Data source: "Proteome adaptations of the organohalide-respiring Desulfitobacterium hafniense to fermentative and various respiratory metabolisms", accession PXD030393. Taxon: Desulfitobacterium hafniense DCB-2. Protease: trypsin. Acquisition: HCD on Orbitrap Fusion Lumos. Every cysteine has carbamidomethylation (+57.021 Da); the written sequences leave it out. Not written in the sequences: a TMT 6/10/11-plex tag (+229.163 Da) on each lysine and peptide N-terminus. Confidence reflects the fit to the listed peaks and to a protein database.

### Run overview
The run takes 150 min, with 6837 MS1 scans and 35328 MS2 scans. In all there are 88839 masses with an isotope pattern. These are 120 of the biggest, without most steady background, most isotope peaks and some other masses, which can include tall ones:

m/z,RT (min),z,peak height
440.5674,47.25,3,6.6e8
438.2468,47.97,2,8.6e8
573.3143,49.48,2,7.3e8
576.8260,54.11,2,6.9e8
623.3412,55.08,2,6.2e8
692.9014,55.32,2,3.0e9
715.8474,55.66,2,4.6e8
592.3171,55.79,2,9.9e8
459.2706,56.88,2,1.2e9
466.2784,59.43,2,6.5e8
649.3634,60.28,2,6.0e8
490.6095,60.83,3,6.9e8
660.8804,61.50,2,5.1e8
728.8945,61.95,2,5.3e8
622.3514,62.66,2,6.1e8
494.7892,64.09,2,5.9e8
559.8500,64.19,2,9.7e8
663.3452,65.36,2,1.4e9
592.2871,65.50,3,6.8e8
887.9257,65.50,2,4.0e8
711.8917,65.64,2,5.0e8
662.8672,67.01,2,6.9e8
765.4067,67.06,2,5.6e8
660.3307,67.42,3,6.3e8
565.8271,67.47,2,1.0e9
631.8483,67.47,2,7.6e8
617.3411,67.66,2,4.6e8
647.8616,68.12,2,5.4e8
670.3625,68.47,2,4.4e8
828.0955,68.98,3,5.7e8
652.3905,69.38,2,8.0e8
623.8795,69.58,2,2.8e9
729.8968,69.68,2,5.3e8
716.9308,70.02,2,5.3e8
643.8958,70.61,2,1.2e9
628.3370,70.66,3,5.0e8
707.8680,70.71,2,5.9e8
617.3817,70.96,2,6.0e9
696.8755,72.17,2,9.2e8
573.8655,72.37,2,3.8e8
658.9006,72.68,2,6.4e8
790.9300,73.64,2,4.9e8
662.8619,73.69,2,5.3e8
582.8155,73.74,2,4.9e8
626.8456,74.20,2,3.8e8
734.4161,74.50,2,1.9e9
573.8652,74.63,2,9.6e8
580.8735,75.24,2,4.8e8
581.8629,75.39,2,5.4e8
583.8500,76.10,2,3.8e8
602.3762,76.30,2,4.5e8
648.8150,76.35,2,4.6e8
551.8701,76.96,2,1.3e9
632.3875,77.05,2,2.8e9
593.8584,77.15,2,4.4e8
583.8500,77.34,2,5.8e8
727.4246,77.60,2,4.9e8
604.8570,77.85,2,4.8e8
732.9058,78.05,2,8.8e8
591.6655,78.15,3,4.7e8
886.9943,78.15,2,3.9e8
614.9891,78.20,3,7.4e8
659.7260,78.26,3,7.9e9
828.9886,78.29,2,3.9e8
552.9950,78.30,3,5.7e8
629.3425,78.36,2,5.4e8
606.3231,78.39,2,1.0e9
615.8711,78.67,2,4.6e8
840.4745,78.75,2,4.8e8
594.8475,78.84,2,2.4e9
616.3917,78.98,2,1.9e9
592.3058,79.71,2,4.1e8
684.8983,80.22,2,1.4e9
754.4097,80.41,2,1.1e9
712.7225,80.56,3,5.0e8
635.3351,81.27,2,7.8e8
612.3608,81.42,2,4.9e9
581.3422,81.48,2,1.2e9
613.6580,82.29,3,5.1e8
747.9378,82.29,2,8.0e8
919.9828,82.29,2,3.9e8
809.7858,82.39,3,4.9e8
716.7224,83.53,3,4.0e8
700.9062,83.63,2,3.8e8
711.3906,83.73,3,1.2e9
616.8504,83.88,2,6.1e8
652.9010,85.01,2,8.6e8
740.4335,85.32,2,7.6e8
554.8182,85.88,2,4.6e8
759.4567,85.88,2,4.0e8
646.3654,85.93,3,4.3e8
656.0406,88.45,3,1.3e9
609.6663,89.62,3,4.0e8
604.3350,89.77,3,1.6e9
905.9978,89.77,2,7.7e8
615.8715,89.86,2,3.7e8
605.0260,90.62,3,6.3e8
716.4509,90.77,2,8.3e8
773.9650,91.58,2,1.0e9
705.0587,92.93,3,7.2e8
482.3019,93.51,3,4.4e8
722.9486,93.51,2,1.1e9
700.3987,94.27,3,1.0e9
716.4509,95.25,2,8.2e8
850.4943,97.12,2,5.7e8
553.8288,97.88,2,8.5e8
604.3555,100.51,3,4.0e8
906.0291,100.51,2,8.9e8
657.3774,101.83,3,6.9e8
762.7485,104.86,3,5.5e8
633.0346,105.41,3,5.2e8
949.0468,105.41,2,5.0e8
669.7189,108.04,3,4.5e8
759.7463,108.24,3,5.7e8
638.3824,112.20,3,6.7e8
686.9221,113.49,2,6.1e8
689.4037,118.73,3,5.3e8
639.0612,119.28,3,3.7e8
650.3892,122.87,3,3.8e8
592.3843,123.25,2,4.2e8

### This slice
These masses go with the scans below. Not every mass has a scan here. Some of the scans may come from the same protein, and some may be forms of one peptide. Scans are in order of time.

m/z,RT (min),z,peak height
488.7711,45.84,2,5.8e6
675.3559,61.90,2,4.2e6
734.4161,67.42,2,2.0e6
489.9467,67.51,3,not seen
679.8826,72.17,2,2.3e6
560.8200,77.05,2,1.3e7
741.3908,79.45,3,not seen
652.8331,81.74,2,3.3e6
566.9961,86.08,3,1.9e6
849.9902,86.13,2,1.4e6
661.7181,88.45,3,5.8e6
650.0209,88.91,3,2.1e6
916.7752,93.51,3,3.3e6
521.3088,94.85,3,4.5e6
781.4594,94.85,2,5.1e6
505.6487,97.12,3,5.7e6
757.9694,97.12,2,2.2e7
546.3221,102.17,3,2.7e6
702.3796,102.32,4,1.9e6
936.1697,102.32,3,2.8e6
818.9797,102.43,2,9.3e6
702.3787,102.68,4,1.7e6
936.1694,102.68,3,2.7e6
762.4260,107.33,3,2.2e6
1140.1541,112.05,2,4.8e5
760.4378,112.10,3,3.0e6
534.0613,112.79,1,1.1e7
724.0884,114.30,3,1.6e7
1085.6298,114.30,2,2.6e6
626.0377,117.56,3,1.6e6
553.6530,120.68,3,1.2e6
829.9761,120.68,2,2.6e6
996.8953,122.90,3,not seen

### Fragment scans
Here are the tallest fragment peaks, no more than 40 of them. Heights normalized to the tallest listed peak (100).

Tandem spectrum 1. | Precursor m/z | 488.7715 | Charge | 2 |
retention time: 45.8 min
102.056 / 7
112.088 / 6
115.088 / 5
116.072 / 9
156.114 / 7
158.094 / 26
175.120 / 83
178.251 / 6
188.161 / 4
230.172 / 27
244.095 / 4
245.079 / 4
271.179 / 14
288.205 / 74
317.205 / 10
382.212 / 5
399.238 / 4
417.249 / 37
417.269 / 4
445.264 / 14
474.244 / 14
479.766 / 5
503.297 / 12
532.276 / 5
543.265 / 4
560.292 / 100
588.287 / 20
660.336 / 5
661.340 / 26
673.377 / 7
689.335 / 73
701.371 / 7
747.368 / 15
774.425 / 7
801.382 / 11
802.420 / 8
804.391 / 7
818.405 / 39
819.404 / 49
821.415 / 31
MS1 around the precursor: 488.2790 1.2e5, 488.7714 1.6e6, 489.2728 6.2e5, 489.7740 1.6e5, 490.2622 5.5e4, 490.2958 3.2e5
Assignments: 102.06 [imm. E], 112.09 [imm. R-NH3], 158.09 [y1-NH3], 175.12 [y1], 230.17 [cleaved tag], 244.10 [EGG internal], 271.18 [y2-NH3], 288.21 [y2], 317.21 [b1], 399.24 [y3-H2O], 417.25 [y3], 479.77 [p-H2O 2+], 560.29 [b4], 660.34 [y6], 661.34 [a5], 689.34 [b5], 774.43 [a6], 802.42 [b6]
Ranked matches:
- SEGGELR (tentative, 50%)
Protein: SDR family oxidoreductase (DSY3783, Q24QX0), if the peptide is right

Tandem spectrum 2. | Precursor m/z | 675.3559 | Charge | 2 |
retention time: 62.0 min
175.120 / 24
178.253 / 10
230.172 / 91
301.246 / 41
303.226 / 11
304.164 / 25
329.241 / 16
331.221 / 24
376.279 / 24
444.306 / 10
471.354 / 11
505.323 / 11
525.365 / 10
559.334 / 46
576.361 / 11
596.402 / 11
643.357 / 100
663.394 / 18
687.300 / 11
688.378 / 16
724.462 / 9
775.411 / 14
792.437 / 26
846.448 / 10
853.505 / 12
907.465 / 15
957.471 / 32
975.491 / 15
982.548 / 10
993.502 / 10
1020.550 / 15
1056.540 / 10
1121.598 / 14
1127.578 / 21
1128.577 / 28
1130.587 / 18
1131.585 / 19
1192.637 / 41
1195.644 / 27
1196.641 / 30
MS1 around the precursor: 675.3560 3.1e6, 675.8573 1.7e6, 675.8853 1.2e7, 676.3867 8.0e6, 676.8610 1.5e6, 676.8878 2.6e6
Assignments: 175.12 [y1], 230.17 [cleaved tag], 301.25 [a1], 304.16 [y2], 329.24 [b1]
Ranked matches:
- VM(+15.99)IAQEEER (good, 90%)
Protein: Oxygen sensor histidine kinase NreB (Dhaf_1193, B8G136)

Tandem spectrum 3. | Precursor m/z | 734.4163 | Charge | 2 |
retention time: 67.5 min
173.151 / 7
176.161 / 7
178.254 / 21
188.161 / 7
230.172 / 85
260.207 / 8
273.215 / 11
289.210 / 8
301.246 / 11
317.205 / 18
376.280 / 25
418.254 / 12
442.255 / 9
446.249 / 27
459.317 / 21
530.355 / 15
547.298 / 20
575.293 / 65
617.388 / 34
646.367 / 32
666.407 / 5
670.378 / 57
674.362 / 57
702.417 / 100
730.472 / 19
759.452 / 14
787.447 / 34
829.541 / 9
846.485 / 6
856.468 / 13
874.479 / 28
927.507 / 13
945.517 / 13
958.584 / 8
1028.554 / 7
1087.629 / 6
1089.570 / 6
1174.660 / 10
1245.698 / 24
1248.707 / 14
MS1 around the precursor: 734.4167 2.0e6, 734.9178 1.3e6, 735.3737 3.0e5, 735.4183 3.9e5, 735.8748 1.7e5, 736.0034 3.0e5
Assignments: 230.17 [cleaved tag], 289.21 [a1], 317.21 [b1], 376.28 [y1], 418.25 [a2], 446.25 [b2], 459.32 [y2-CH4SO], 530.36 [y3-CH4SO], 547.30 [a3], 575.29 [b3], 617.39 [y4-CH4SO], 646.37 [a4], 674.36 [b4], 702.42 [p-CH4SO 2+], 730.47 [y5-CH4SO], 759.45 [a5], 787.45 [b5], 829.54 [y6-CH4SO], 846.49 [a6], 856.47 [b6-H2O], 874.48 [b6], 927.51 [b7-H2O], 945.52 [b7], 958.58 [y7-CH4SO], 1028.55 [b8-CH4SO], 1087.63 [y8-CH4SO]
Ranked matches:
- SEEVISAM(+15.99)K (firm, 99%)
Protein: Hydro-lyase, Fe-S type, tartrate/fumarate subfamily, beta subunit (Dhaf_4396, B8FVJ9)

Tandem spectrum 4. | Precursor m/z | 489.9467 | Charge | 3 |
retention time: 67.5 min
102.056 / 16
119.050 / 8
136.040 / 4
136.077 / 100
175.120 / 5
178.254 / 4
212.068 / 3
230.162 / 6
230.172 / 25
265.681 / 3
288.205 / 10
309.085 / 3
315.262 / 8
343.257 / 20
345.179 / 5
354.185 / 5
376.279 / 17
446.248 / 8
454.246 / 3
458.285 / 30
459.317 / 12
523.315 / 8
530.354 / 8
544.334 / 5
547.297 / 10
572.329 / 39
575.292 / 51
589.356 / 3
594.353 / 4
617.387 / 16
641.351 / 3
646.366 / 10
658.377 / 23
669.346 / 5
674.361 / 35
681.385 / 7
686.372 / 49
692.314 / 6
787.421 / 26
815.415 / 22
The same neutral mass as scan 3, in a different charge state and at about the same time. The peaks in common include scan 3's b2, b3, b4 and y1.
Assignments: 102.06 [imm. E], 230.17 [cleaved tag], 376.28 [y1], 446.25 [b2], 459.32 [y2-CH4SO], 523.32 [y2], 530.35 [y3-CH4SO], 547.30 [a3], 575.29 [b3], 594.35 [y3], 617.39 [y4-CH4SO], 646.37 [a4], 674.36 [b4], 681.39 [y4]
Ranked matches:
- SEEVISAM(+15.99)K (firm, 99%)
Protein: Hydro-lyase, Fe-S type, tartrate/fumarate subfamily, beta subunit (Dhaf_4396, B8FVJ9)

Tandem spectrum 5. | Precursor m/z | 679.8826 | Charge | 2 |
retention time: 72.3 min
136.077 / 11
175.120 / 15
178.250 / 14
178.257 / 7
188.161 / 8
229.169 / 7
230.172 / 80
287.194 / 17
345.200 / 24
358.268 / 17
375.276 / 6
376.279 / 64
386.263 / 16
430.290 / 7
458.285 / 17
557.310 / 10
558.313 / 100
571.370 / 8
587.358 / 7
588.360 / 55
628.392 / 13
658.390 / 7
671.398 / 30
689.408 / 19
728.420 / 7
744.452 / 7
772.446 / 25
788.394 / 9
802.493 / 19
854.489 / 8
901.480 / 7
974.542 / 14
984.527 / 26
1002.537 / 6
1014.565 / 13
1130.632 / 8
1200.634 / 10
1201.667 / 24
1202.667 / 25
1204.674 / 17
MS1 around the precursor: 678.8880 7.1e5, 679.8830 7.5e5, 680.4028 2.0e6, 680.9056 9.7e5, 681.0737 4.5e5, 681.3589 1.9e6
Assignments: 175.12 [y1], 230.17 [cleaved tag], 345.20 [b1], 430.29 [a2], 458.29 [b2], 571.37 [b3], 628.39 [b4], 788.39 [y7], 854.49 [b6], 901.48 [y8], 1014.57 [y9]
Ranked matches:
- DLLGPETTQR (firm, 99%)
Protein: PhoH-like protein (Dhaf_4280, B8FUL5)

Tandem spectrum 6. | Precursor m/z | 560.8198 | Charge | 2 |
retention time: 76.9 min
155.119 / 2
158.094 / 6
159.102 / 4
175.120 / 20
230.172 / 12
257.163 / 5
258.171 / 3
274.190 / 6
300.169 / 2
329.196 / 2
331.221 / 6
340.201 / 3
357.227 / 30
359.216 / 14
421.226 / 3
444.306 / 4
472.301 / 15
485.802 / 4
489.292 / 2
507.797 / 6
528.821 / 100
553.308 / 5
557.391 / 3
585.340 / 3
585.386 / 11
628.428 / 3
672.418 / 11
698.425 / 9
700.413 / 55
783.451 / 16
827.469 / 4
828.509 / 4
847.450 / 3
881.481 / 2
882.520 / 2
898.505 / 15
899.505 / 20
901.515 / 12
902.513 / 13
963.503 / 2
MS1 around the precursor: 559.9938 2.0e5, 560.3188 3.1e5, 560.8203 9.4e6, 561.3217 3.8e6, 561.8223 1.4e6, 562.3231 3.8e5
Assignments: 158.09 [y1-NH3], 175.12 [y1], 230.17 [cleaved tag], 257.16 [y2-NH3], 274.19 [y2], 331.22 [a1], 357.23 [y3-CH4SO], 359.22 [b1], 421.23 [y3], 444.31 [a2], 472.30 [b2], 528.82 [p-CH4SO 2+], 557.39 [a3], 585.34 [y5-CH4SO], 585.39 [b3], 672.42 [a4], 698.43 [y6-CH4SO], 700.41 [b4], 783.45 [b5-CH4SO], 847.45 [b5], 882.52 [b6-CH4SO]
Ranked matches:
- ELLDM(+15.99)VR (firm, 99%)
Protein: PhoH-like protein (Dhaf_4280, B8FUL5)

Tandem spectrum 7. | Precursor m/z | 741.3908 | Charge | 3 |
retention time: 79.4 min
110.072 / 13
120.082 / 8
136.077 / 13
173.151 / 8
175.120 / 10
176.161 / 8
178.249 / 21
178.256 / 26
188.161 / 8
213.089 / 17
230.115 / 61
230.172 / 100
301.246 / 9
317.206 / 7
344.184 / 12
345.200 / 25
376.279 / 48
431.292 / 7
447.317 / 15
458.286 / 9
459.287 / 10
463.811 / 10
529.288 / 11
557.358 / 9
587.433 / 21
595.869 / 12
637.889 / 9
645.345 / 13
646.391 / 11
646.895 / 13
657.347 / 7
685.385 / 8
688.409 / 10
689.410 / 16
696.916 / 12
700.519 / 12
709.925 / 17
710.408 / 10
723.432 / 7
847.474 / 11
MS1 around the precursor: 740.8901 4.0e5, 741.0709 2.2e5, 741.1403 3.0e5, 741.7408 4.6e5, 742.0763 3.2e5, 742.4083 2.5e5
Assignments: -
Ranked matches: unidentified

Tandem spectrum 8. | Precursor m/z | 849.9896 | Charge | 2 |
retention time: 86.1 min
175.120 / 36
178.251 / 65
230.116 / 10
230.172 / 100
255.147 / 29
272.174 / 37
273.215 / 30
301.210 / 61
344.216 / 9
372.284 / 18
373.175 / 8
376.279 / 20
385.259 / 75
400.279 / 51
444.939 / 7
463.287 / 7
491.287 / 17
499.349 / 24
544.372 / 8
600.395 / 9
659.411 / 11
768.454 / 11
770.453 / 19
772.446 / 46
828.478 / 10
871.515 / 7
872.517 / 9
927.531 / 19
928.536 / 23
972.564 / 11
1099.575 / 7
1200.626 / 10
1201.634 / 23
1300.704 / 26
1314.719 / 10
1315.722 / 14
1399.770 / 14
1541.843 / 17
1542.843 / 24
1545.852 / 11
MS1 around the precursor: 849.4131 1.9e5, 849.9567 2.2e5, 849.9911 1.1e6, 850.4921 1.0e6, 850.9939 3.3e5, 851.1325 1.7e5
Assignments: 175.12 [y1], 230.12 [TQ internal], 230.17 [cleaved tag], 255.15 [y2-NH3], 272.17 [y2], 273.22 [a1], 301.21 [b1], 372.28 [a2], 373.18 [VTGD internal], 385.26 [y3], 400.28 [b2], 499.35 [b3], 600.40 [b4], 772.45 [b6], 871.52 [b7], 927.53 [y8], 972.56 [b8], 1099.58 [y10], 1200.63 [y11], 1314.72 [b11], 1315.72 [b11 isotope]
Ranked matches:
- AVVTGDVTQVDLPR (firm, 99%)
Protein: PhoH-like protein (Dhaf_4280, B8FUL5)

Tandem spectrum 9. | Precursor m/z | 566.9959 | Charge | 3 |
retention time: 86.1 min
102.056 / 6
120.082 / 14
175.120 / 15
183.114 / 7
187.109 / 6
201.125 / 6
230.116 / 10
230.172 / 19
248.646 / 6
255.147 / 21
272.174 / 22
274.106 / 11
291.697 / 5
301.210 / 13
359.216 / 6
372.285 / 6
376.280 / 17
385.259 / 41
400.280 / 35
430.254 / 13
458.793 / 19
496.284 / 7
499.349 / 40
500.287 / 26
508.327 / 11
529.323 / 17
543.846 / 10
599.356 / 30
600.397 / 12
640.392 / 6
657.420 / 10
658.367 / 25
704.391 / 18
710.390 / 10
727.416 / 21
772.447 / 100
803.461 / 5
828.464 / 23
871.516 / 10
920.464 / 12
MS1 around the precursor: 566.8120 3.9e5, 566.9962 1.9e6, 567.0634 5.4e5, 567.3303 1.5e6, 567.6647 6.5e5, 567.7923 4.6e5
The same neutral mass as scan 8, in a different charge state and at about the same time. Shared peaks include that scan's b2, b3, b4, b6, b7, y1, y2 and y3.
Assignments: 175.12 [y1], 183.11 [VT-H2O internal], 201.13 [VT internal], 230.12 [TQ internal], 230.17 [cleaved tag], 255.15 [y2-NH3], 272.17 [y2], 274.11 [TGD internal], 301.21 [b1], 372.29 [a2], 385.26 [y3], 400.28 [b2], 499.35 [b3], 500.29 [y4], 599.36 [y5], 600.40 [b4], 657.42 [b5], 710.39 [y6-NH3], 727.42 [y6], 772.45 [b6], 828.46 [y7], 871.52 [b7]
Ranked matches:
- AVVTGDVTQVDLPR (firm, 99%)
Protein: PhoH-like protein (Dhaf_4280, B8FUL5)

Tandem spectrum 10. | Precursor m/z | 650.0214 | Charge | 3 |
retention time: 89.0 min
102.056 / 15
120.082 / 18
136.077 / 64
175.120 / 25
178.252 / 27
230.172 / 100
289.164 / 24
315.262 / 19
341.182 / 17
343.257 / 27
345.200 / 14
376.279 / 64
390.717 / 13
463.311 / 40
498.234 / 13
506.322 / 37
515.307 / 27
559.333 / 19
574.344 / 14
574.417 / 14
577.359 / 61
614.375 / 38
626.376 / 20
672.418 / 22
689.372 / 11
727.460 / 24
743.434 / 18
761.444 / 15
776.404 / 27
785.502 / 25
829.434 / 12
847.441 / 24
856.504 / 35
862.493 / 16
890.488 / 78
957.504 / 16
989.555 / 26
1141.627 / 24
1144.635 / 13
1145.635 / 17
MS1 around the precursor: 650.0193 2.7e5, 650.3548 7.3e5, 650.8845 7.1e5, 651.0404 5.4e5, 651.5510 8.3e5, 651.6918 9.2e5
Assignments: 102.06 [imm. E], 136.08 [imm. Y], 230.17 [cleaved tag], 376.28 [y1], 463.31 [y2], 515.31 [b3], 614.38 [b4], 626.38 [y3], 727.46 [b5], 856.50 [b6]
Ranked matches:
- GVEVIEYTSDYSK (firm, 99%)
Protein: Probable D-serine dehydratase (dsdA, Q24WR0)

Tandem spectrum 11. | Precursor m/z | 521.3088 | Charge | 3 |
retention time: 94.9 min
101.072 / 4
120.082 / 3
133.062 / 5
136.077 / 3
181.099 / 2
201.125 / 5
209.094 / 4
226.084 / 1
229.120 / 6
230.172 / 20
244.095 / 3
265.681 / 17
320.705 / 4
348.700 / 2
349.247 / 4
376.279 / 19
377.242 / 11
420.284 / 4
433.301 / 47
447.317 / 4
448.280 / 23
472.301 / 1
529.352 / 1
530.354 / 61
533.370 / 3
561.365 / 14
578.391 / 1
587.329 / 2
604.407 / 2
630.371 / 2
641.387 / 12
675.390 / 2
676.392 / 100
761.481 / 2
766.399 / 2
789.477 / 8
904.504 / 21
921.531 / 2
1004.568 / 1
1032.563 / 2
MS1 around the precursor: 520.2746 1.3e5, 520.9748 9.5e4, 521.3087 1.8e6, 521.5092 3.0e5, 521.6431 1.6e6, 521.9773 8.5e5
Assignments: 101.07 [imm. Q], 120.08 [imm. F], 201.13 [LD-CO internal], 229.12 [LD internal], 230.17 [cleaved tag], 244.10 [DQ internal], 265.68 [y3 2+], 349.25 [a1], 376.28 [y1], 377.24 [b1], 420.28 [a2], 433.30 [y2], 448.28 [b2], 530.35 [y3], 533.37 [a3], 561.37 [b3], 641.39 [y4-NH3], 676.39 [b4], 761.48 [a5], 789.48 [b5], 904.50 [b6], 1004.57 [a7], 1032.56 [b7]
Ranked matches:
- FALDIDQPGK (firm, 99%)
Protein: VanW family protein (Dhaf_3060, B8G022)

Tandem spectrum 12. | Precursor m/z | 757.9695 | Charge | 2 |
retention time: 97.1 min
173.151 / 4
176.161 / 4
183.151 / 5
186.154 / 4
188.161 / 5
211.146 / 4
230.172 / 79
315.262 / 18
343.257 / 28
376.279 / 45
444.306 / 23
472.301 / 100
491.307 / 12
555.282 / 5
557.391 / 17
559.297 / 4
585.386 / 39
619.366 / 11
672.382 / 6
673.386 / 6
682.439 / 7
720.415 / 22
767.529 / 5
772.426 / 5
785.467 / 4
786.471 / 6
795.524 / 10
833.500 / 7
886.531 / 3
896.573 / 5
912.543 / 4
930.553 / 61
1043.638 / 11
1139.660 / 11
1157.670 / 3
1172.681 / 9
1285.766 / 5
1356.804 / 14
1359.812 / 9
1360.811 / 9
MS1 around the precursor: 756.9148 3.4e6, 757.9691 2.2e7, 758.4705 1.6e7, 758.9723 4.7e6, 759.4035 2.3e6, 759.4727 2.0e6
Assignments: 183.15 [LP-CO internal], 211.15 [LP internal], 230.17 [cleaved tag], 315.26 [a1], 343.26 [b1], 376.28 [y1], 444.31 [a2], 472.30 [b2], 491.31 [y2], 555.28 [PLTQD internal], 557.39 [a3], 585.39 [b3], 619.37 [y3], 682.44 [b4], 720.42 [y4], 767.53 [a5], 795.52 [b5], 833.50 [y5], 896.57 [b6], 912.54 [y6-H2O], 930.55 [y6], 1043.64 [y7], 1139.66 [b8], 1172.68 [y8]
Ranked matches:
- LELPLTQDK (firm, 99%)
Protein: Hydro-lyase, Fe-S type, tartrate/fumarate subfamily, beta subunit (Dhaf_4396, B8FVJ9)

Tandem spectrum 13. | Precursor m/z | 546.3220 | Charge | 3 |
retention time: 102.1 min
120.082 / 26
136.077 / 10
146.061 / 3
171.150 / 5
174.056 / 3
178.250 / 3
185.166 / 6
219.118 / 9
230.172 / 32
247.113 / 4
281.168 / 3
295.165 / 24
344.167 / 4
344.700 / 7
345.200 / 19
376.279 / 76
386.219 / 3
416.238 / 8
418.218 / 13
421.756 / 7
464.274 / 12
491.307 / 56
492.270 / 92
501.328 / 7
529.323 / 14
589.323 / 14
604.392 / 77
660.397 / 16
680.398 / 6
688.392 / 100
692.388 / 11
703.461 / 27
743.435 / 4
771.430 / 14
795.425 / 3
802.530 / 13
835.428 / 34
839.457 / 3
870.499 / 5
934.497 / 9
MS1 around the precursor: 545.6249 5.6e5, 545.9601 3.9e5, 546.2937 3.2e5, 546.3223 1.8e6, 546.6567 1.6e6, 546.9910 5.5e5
Assignments: 120.08 [imm. F], 219.12 [VM(+15.99)-CO internal], 230.17 [cleaved tag], 247.11 [VM(+15.99) internal], 344.17 [PVM(+15.99) internal], 345.20 [b1], 376.28 [y1], 464.27 [a2], 491.31 [y2], 492.27 [b2], 589.32 [b3], 604.39 [y3], 660.40 [a4], 688.39 [b4], 703.46 [y4], 771.43 [b5-CH4SO], 802.53 [y5], 835.43 [b5], 870.50 [b6-CH4SO], 934.50 [b6]
Ranked matches:
- DFPVM(+15.99)VVIDK (firm, 99%)
Protein: Hydro-lyase, Fe-S type, tartrate/fumarate subfamily, beta subunit (Dhaf_4396, B8FVJ9)

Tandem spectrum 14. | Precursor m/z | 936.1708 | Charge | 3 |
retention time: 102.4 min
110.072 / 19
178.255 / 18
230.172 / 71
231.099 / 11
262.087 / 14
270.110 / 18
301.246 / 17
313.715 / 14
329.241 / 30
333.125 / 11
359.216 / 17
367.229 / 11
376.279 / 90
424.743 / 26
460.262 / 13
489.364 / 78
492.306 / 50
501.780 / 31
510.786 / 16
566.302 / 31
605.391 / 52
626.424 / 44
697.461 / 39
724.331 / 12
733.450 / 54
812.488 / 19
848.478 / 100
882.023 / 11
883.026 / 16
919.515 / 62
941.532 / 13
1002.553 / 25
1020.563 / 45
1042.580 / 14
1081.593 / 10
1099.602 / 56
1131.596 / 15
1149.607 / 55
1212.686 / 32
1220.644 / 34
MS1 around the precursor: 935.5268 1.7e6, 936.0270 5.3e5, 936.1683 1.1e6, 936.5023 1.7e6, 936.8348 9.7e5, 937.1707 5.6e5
Assignments: 110.07 [imm. H], 230.17 [cleaved tag], 231.10 [TE internal], 262.09 [M(+15.99)N internal], 301.25 [a1], 313.72 [y3 2+], 329.24 [b1], 333.13 [AM(+15.99)N internal], 376.28 [y1], 489.36 [y2], 492.31 [b2], 605.39 [b3], 626.42 [y3], 697.46 [y4], 733.45 [b4], 812.49 [y5], 848.48 [b5], 919.52 [b6], 941.53 [y6], 1002.55 [b7-H2O], 1020.56 [b7], 1042.58 [y7], 1081.59 [y8-H2O], 1099.60 [y8], 1131.60 [b8-H2O], 1149.61 [b8], 1212.69 [y9], 1220.64 [b9]
Ranked matches:
- VYLQDATEAM(+15.99)NLLGTEDAHLK (firm, 99%)
Protein: PhoH-like protein (Dhaf_4280, B8FUL5)

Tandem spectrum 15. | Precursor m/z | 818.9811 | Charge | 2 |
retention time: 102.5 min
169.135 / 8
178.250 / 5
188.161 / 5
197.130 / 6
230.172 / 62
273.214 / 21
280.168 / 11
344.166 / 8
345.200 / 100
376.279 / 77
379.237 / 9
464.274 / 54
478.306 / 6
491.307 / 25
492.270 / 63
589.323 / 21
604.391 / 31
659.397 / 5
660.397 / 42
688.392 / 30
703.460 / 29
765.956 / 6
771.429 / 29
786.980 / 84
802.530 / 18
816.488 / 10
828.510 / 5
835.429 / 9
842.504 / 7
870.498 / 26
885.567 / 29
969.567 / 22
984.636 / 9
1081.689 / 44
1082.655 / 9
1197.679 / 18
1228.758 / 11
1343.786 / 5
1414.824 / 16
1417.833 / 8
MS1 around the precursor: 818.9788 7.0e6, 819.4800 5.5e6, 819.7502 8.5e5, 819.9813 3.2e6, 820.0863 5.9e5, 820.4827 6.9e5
The same neutral mass as scan 13, in a different charge state and at about the same time. Shared peaks include scan 13's b3, b4, b5, y1, y2, y3, y4 and y5.
Assignments: 169.14 [PV-CO internal], 197.13 [PV internal], 230.17 [cleaved tag], 344.17 [PVM(+15.99) internal], 345.20 [b1], 376.28 [y1], 464.27 [a2], 491.31 [y2], 492.27 [b2], 589.32 [b3], 604.39 [y3], 660.40 [a4], 688.39 [b4], 703.46 [y4], 771.43 [b5-CH4SO], 786.98 [p-CH4SO 2+], 802.53 [y5], 835.43 [b5], 870.50 [b6-CH4SO], 885.57 [y6-CH4SO], 969.57 [b7-CH4SO], 984.64 [y7-CH4SO], 1081.69 [y8-CH4SO], 1082.66 [b8-CH4SO], 1197.68 [b9-CH4SO], 1228.76 [y9-CH4SO]
Ranked matches:
- DFPVM(+15.99)VVIDK (firm, 99%)
Protein: Hydro-lyase, Fe-S type, tartrate/fumarate subfamily, beta subunit (Dhaf_4396, B8FVJ9)

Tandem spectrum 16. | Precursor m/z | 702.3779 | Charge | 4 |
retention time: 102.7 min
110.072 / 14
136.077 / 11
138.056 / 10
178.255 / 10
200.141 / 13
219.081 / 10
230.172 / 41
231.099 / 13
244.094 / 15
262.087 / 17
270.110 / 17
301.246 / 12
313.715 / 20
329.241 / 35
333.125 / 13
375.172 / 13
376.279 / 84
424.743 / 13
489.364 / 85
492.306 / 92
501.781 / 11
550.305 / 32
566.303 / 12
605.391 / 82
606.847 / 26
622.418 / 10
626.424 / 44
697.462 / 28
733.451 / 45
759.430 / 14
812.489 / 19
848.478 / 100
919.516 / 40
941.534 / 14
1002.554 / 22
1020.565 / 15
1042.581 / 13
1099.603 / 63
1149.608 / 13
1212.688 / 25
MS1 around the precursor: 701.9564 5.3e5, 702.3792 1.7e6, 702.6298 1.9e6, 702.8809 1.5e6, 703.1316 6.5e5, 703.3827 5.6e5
Same neutral mass as scan 14, in a different charge state and at about the same time. Shared peaks include that scan's y3, y3 2+, y4, y5, y6, y7, y8 and y9.
Assignments: 110.07 [imm. H], 136.08 [imm. Y], 219.08 [AM(+15.99) internal], 230.17 [cleaved tag], 231.10 [TE internal], 244.09 [QD internal], 262.09 [M(+15.99)N internal], 301.25 [a1], 313.72 [y3 2+], 329.24 [b1], 333.13 [AM(+15.99)N internal], 375.17 [M(+15.99)NL internal], 376.28 [y1], 489.36 [y2], 492.31 [b2], 550.31 [y8 2+], 605.39 [b3], 606.85 [y9 2+], 626.42 [y3], 697.46 [y4], 733.45 [b4], 812.49 [y5], 848.48 [b5], 919.52 [b6], 941.53 [y6], 1002.55 [b7-H2O], 1020.57 [b7], 1042.58 [y7], 1099.60 [y8], 1149.61 [b8], 1212.69 [y9]
Ranked matches:
- VYLQDATEAM(+15.99)NLLGTEDAHLK (firm, 99%)
Protein: PhoH-like protein (Dhaf_4280, B8FUL5)

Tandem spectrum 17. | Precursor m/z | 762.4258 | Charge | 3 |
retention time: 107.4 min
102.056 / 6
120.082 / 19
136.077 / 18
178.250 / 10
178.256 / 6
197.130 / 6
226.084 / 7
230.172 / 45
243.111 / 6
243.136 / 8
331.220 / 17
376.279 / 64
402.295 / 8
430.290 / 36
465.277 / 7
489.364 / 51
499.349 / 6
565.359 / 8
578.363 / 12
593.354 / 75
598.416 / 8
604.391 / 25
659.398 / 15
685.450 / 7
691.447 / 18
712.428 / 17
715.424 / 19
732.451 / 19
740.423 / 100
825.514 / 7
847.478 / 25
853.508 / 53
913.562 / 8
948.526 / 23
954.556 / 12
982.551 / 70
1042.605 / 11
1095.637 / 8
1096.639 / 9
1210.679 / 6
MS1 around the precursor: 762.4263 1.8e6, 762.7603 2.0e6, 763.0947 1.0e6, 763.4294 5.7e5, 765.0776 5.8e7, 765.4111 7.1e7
Assignments: 102.06 [imm. E], 120.08 [imm. F], 136.08 [imm. Y], 230.17 [cleaved tag], 243.11 [NQ internal], 243.14 [LE internal], 331.22 [b1], 376.28 [y1], 402.30 [a2], 430.29 [b2], 489.36 [y2], 565.36 [a3], 593.35 [b3], 604.39 [y3], 712.43 [a4], 715.42 [y4-NH3], 732.45 [y4], 740.42 [b4], 825.51 [a5], 847.48 [y5], 853.51 [b5], 948.53 [y6], 954.56 [a6], 982.55 [b6], 1095.64 [b7], 1096.64 [b7 isotope]
Ranked matches:
- TVYFLELNQTDQDLK (firm, 99%)
Protein: VanW family protein (Dhaf_3060, B8G022)

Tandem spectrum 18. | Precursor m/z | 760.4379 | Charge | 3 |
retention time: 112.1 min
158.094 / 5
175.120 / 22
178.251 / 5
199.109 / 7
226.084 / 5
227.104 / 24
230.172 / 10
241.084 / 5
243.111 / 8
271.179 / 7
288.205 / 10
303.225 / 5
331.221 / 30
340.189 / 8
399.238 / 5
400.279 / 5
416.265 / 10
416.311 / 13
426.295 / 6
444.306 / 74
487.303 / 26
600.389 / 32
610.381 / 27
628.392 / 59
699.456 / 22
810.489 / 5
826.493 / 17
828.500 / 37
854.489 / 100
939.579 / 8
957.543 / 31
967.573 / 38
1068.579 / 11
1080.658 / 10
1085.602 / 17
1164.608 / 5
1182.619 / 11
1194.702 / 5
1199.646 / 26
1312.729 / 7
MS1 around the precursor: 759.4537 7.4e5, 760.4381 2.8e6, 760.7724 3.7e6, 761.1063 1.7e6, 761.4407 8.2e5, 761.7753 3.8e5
Assignments: 158.09 [y1-NH3], 175.12 [y1], 199.11 [PE-CO internal], 227.10 [PE internal], 230.17 [cleaved tag], 243.11 [NQ internal], 271.18 [y2-NH3], 288.21 [y2], 303.23 [a1], 331.22 [b1], 340.19 [PEL internal], 399.24 [y3-NH3], 416.27 [y3], 416.31 [a2], 426.30 [b2-H2O], 444.31 [b2], 487.30 [y4], 600.39 [y5], 610.38 [b4-H2O], 628.39 [b4], 699.46 [y6], 810.49 [y7-H2O], 826.49 [a6], 828.50 [y7], 854.49 [b6], 939.58 [a7], 957.54 [y8], 967.57 [b7], 1068.58 [y9-NH3], 1080.66 [b8], 1085.60 [y9], 1182.62 [y10-NH3], 1194.70 [b9], 1199.65 [y10], 1312.73 [y11]
Ranked matches:
- TIPSPELLNQEEVLAQLR (firm, 99%)
Protein: VanW family protein (Dhaf_3060, B8G022)

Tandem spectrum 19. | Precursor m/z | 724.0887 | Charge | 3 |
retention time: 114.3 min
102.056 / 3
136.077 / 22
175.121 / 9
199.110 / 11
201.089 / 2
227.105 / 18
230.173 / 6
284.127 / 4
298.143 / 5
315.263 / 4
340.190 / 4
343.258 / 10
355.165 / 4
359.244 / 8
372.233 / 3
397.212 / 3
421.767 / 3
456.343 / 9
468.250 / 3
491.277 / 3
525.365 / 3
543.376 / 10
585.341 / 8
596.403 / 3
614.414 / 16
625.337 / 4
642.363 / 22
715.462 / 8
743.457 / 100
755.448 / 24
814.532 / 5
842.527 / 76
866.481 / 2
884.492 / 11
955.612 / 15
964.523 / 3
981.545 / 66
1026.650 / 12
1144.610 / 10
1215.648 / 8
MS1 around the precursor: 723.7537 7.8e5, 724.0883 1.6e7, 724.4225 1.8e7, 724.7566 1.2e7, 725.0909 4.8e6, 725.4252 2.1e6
Assignments: 102.06 [imm. E], 136.08 [imm. Y], 175.12 [y1], 199.11 [PE-CO internal], 201.09 [AE internal], 227.11 [PE internal], 230.17 [cleaved tag], 284.13 [GPE internal], 298.14 [PEA internal], 315.26 [a1], 340.19 [PEL internal], 343.26 [b1], 355.17 [GPEA internal], 359.24 [y3], 397.21 [PELG internal], 456.34 [b2], 491.28 [y9 2+], 525.37 [b3-H2O], 543.38 [b3], 585.34 [y5], 596.40 [b4-H2O], 614.41 [b4], 625.34 [y6-NH3], 642.36 [y6], 715.46 [a5], 743.46 [b5], 755.45 [y7], 814.53 [a6], 842.53 [b6], 866.48 [y8-H2O], 884.49 [y8], 955.61 [b7], 964.52 [y9-NH3], 981.55 [y9], 1026.65 [b8], 1144.61 [y10], 1215.65 [y11]
Ranked matches:
- IISAEVIAYPELGPEAIR (firm, 99%)
Protein: Hydro-lyase, Fe-S type, tartrate/fumarate subfamily, beta subunit (Dhaf_4396, B8FVJ9)

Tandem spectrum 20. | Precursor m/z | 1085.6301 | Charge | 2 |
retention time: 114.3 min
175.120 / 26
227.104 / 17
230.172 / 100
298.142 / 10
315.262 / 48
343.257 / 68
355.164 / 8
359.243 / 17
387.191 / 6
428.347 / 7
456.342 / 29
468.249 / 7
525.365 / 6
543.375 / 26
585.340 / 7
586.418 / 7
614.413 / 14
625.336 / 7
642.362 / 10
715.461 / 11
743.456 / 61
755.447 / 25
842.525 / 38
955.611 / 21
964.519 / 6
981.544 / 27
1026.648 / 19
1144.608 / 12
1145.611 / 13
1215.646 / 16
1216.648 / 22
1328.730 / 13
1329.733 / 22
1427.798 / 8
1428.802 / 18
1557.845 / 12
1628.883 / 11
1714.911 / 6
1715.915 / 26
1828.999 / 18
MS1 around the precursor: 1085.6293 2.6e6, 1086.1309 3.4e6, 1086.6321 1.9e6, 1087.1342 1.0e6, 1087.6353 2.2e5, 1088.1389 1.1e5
The same neutral mass as scan 19, in a different charge state and at about the same time. The peaks in common include scan 19's y1, y3, y5, y6, y7, y9, y10 and y11.
Assignments: 175.12 [y1], 227.10 [PE internal], 230.17 [cleaved tag], 298.14 [PEA internal], 315.26 [a1], 343.26 [b1], 355.16 [GPEA internal], 359.24 [y3], 387.19 [SAEV internal], 428.35 [a2], 456.34 [b2], 525.37 [b3-H2O], 543.38 [b3], 585.34 [y5], 586.42 [a4], 614.41 [b4], 625.34 [y6-NH3], 642.36 [y6], 715.46 [a5], 743.46 [b5], 755.45 [y7], 842.53 [b6], 955.61 [b7], 964.52 [y9-NH3], 981.54 [y9], 1026.65 [b8], 1144.61 [y10], 1145.61 [y10 isotope], 1215.65 [y11], 1216.65 [y11 isotope], 1328.73 [y12], 1427.80 [y13], 1714.91 [y16]
Ranked matches:
- IISAEVIAYPELGPEAIR (firm, 99%)
Protein: Hydro-lyase, Fe-S type, tartrate/fumarate subfamily, beta subunit (Dhaf_4396, B8FVJ9)

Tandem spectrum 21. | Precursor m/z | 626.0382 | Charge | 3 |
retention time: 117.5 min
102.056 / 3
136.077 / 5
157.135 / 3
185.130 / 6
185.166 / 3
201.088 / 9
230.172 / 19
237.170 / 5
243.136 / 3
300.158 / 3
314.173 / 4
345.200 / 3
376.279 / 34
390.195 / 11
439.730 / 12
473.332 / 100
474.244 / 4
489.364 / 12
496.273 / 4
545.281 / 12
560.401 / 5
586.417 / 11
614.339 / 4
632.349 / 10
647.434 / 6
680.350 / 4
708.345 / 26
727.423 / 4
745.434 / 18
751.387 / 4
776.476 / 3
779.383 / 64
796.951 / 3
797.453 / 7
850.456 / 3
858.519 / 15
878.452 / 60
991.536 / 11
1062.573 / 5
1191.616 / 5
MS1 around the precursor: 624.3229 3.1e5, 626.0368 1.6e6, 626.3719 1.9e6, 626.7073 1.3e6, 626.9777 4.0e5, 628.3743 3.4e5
Assignments: 102.06 [imm. E], 136.08 [imm. Y], 157.14 [LA-CO internal], 185.13 [LA internal], 201.09 [EA internal], 230.17 [cleaved tag], 237.17 [y2 2+], 300.16 [AEV internal], 314.17 [LAE internal], 345.20 [b1], 376.28 [y1], 473.33 [y2], 474.24 [b2], 545.28 [b3], 586.42 [y3], 680.35 [a4], 708.35 [b4], 751.39 [a5], 779.38 [b5], 850.46 [a6], 878.45 [b6], 991.54 [b7], 1062.57 [b8], 1191.62 [b9]
Ranked matches:
- DEAYAVLAEVIPK (firm, 99%)
Protein: VanW family protein (Dhaf_3060, B8G022)

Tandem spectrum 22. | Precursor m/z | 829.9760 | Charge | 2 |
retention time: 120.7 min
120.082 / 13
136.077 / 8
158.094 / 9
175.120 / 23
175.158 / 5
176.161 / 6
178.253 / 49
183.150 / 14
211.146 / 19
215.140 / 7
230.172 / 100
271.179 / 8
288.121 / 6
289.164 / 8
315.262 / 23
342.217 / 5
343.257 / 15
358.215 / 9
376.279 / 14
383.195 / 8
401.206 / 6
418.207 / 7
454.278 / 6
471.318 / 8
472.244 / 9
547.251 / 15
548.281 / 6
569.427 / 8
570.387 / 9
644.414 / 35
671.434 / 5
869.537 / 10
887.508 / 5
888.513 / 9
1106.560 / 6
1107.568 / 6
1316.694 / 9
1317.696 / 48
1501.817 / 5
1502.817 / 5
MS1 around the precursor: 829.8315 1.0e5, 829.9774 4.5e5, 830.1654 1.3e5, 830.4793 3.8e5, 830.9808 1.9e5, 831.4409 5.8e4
Assignments: 120.08 [imm. F], 158.09 [y1-NH3], 175.12 [y1], 230.17 [cleaved tag], 289.16 [y3], 315.26 [a1], 343.26 [b1], 358.22 [PLF internal], 418.21 [y4], 547.25 [y5], 1106.56 [y10], 1107.57 [y10 isotope], 1316.69 [y12]
Ranked matches:
- IPLFLALDEEGGR (firm, 99%)
Protein: Glycoside hydrolase family 3 domain protein (Dhaf_1089, B8FZS5)

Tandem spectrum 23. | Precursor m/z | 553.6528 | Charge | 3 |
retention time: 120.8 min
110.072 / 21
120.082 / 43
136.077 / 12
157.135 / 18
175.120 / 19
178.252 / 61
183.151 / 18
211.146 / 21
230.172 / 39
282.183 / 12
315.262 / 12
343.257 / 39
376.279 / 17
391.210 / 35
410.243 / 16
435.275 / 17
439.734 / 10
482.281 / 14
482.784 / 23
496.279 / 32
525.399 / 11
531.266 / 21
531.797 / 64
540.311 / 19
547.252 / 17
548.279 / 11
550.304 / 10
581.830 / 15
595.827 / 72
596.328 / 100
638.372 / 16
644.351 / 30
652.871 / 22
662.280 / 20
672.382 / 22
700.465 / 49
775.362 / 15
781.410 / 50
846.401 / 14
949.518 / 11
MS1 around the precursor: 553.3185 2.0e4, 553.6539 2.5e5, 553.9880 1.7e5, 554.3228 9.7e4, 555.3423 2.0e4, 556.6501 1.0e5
The same neutral mass as scan 22, at another charge and at about the same time. The peaks in common include that scan's b1, y1 and y5.
Assignments: 120.08 [imm. F], 175.12 [y1], 230.17 [cleaved tag], 315.26 [a1], 343.26 [b1], 525.40 [a3], 547.25 [y5], 662.28 [y6], 700.47 [b4], 775.36 [y7], 846.40 [y8]
Ranked matches:
- IPLFLALDEEGGR (firm, 99%)
Protein: Glycoside hydrolase family 3 domain protein (Dhaf_1089, B8FZS5)

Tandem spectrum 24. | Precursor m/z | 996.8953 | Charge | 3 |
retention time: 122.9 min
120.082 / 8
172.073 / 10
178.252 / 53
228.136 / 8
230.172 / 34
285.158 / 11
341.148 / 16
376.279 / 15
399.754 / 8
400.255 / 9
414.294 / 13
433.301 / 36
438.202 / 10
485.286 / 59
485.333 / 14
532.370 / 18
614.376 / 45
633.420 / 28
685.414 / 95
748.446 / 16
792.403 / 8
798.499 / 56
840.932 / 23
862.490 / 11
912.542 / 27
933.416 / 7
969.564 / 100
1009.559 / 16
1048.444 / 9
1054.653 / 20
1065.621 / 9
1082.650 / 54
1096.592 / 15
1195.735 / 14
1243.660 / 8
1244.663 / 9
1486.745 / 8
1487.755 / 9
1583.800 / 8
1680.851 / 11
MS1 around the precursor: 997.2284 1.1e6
Assignments: 120.08 [imm. F], 172.07 [NG internal], 228.14 [IN internal], 230.17 [cleaved tag], 285.16 [ING internal], 341.15 [PGGE internal], 376.28 [y1], 414.29 [b2], 433.30 [y2], 438.20 [PPGGE internal], 485.33 [b3], 532.37 [y3], 614.38 [b4], 633.42 [y4], 685.41 [b5], 748.45 [y5], 792.40 [y13 2+], 798.50 [b6], 840.93 [y14 2+], 862.49 [y6], 912.54 [b7], 969.56 [b8], 1009.56 [y7], 1054.65 [a9], 1065.62 [b9-NH3], 1082.65 [b9], 1096.59 [y8], 1195.74 [b10], 1243.66 [y9], 1244.66 [y9 isotope], 1486.75 [y12], 1487.76 [y12 isotope], 1583.80 [y13], 1680.85 [y14]
Ranked matches:
- LAAEAINGLILPPGGEFSFNDTVGK (firm, 99%)
Protein: VanW family protein (Dhaf_3060, B8G022)

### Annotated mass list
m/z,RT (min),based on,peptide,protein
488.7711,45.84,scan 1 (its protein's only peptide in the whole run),SEGGELR (only a guess),"SDR family oxidoreductase (Q24QX0), if the peptide is right (rests on one peptide)"
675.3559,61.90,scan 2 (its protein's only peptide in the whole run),VM(+15.99)IAQEEER,Oxygen sensor histidine kinase NreB (B8G136) (rests on one peptide)
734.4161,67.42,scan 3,SEEVISAM(+15.99)K,"Hydro-lyase, Fe-S type, tartrate/fumarate subfamily, beta subunit (B8FVJ9)"
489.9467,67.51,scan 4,SEEVISAM(+15.99)K,"Hydro-lyase, Fe-S type, tartrate/fumarate subfamily, beta subunit (B8FVJ9)"
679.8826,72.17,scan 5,DLLGPETTQR,PhoH-like protein (B8FUL5)
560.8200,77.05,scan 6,ELLDM(+15.99)VR,PhoH-like protein (B8FUL5)
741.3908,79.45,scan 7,no label,-
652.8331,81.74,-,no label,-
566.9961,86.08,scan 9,AVVTGDVTQVDLPR,PhoH-like protein (B8FUL5)
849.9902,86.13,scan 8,AVVTGDVTQVDLPR,PhoH-like protein (B8FUL5)
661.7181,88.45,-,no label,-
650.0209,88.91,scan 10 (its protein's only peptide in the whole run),GVEVIEYTSDYSK,dsdA (rests on one peptide)
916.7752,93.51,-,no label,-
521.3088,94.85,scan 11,FALDIDQPGK,VanW family protein (B8G022)
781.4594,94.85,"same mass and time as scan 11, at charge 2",FALDIDQPGK,VanW family protein (B8G022)
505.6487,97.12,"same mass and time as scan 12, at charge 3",LELPLTQDK,"Hydro-lyase, Fe-S type, tartrate/fumarate subfamily, beta subunit (B8FVJ9)"
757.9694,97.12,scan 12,LELPLTQDK,"Hydro-lyase, Fe-S type, tartrate/fumarate subfamily, beta subunit (B8FVJ9)"
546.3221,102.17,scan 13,DFPVM(+15.99)VVIDK,"Hydro-lyase, Fe-S type, tartrate/fumarate subfamily, beta subunit (B8FVJ9)"
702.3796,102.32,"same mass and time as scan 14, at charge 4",VYLQDATEAM(+15.99)NLLGTEDAHLK,PhoH-like protein (B8FUL5)
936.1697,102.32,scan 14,VYLQDATEAM(+15.99)NLLGTEDAHLK,PhoH-like protein (B8FUL5)
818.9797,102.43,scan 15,DFPVM(+15.99)VVIDK,"Hydro-lyase, Fe-S type, tartrate/fumarate subfamily, beta subunit (B8FVJ9)"
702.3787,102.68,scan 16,VYLQDATEAM(+15.99)NLLGTEDAHLK,PhoH-like protein (B8FUL5)
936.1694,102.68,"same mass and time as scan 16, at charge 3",VYLQDATEAM(+15.99)NLLGTEDAHLK,PhoH-like protein (B8FUL5)
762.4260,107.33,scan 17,TVYFLELNQTDQDLK,VanW family protein (B8G022)
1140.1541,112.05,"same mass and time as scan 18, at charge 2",TIPSPELLNQEEVLAQLR,VanW family protein (B8G022)
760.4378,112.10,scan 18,TIPSPELLNQEEVLAQLR,VanW family protein (B8G022)
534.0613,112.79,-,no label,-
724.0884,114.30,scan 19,IISAEVIAYPELGPEAIR,"Hydro-lyase, Fe-S type, tartrate/fumarate subfamily, beta subunit (B8FVJ9)"
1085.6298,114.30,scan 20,IISAEVIAYPELGPEAIR,"Hydro-lyase, Fe-S type, tartrate/fumarate subfamily, beta subunit (B8FVJ9)"
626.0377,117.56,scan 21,DEAYAVLAEVIPK,VanW family protein (B8G022)
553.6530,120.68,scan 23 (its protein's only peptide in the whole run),IPLFLALDEEGGR,Glycoside hydrolase family 3 domain protein (B8FZS5) (rests on one peptide)
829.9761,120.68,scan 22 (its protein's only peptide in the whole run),IPLFLALDEEGGR,Glycoside hydrolase family 3 domain protein (B8FZS5) (rests on one peptide)
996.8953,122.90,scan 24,LAAEAINGLILPPGGEFSFNDTVGK,VanW family protein (B8G022)

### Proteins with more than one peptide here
- Scans 3, 4, 12, 13, 15, 19 and 20: 4 peptides of Hydro-lyase, Fe-S type, tartrate/fumarate subfamily, beta subunit (Dhaf_4396, B8FVJ9). These scans cover residues 7-15, 108-116, 137-154 and 160-169 of its 185 residues.
- Scans 5, 6, 8, 9, 14 and 16: 4 peptides of PhoH-like protein (Dhaf_4280, B8FUL5). These scans cover residues 7-27, 62-68, 197-206 and 257-270 of its 323 residues.
- Scans 11, 17, 18, 21 and 24: 5 peptides of VanW family protein (Dhaf_3060, B8G022). These scans cover residues 54-66, 73-87, 115-132, 134-143 and 226-250 of its 373 residues.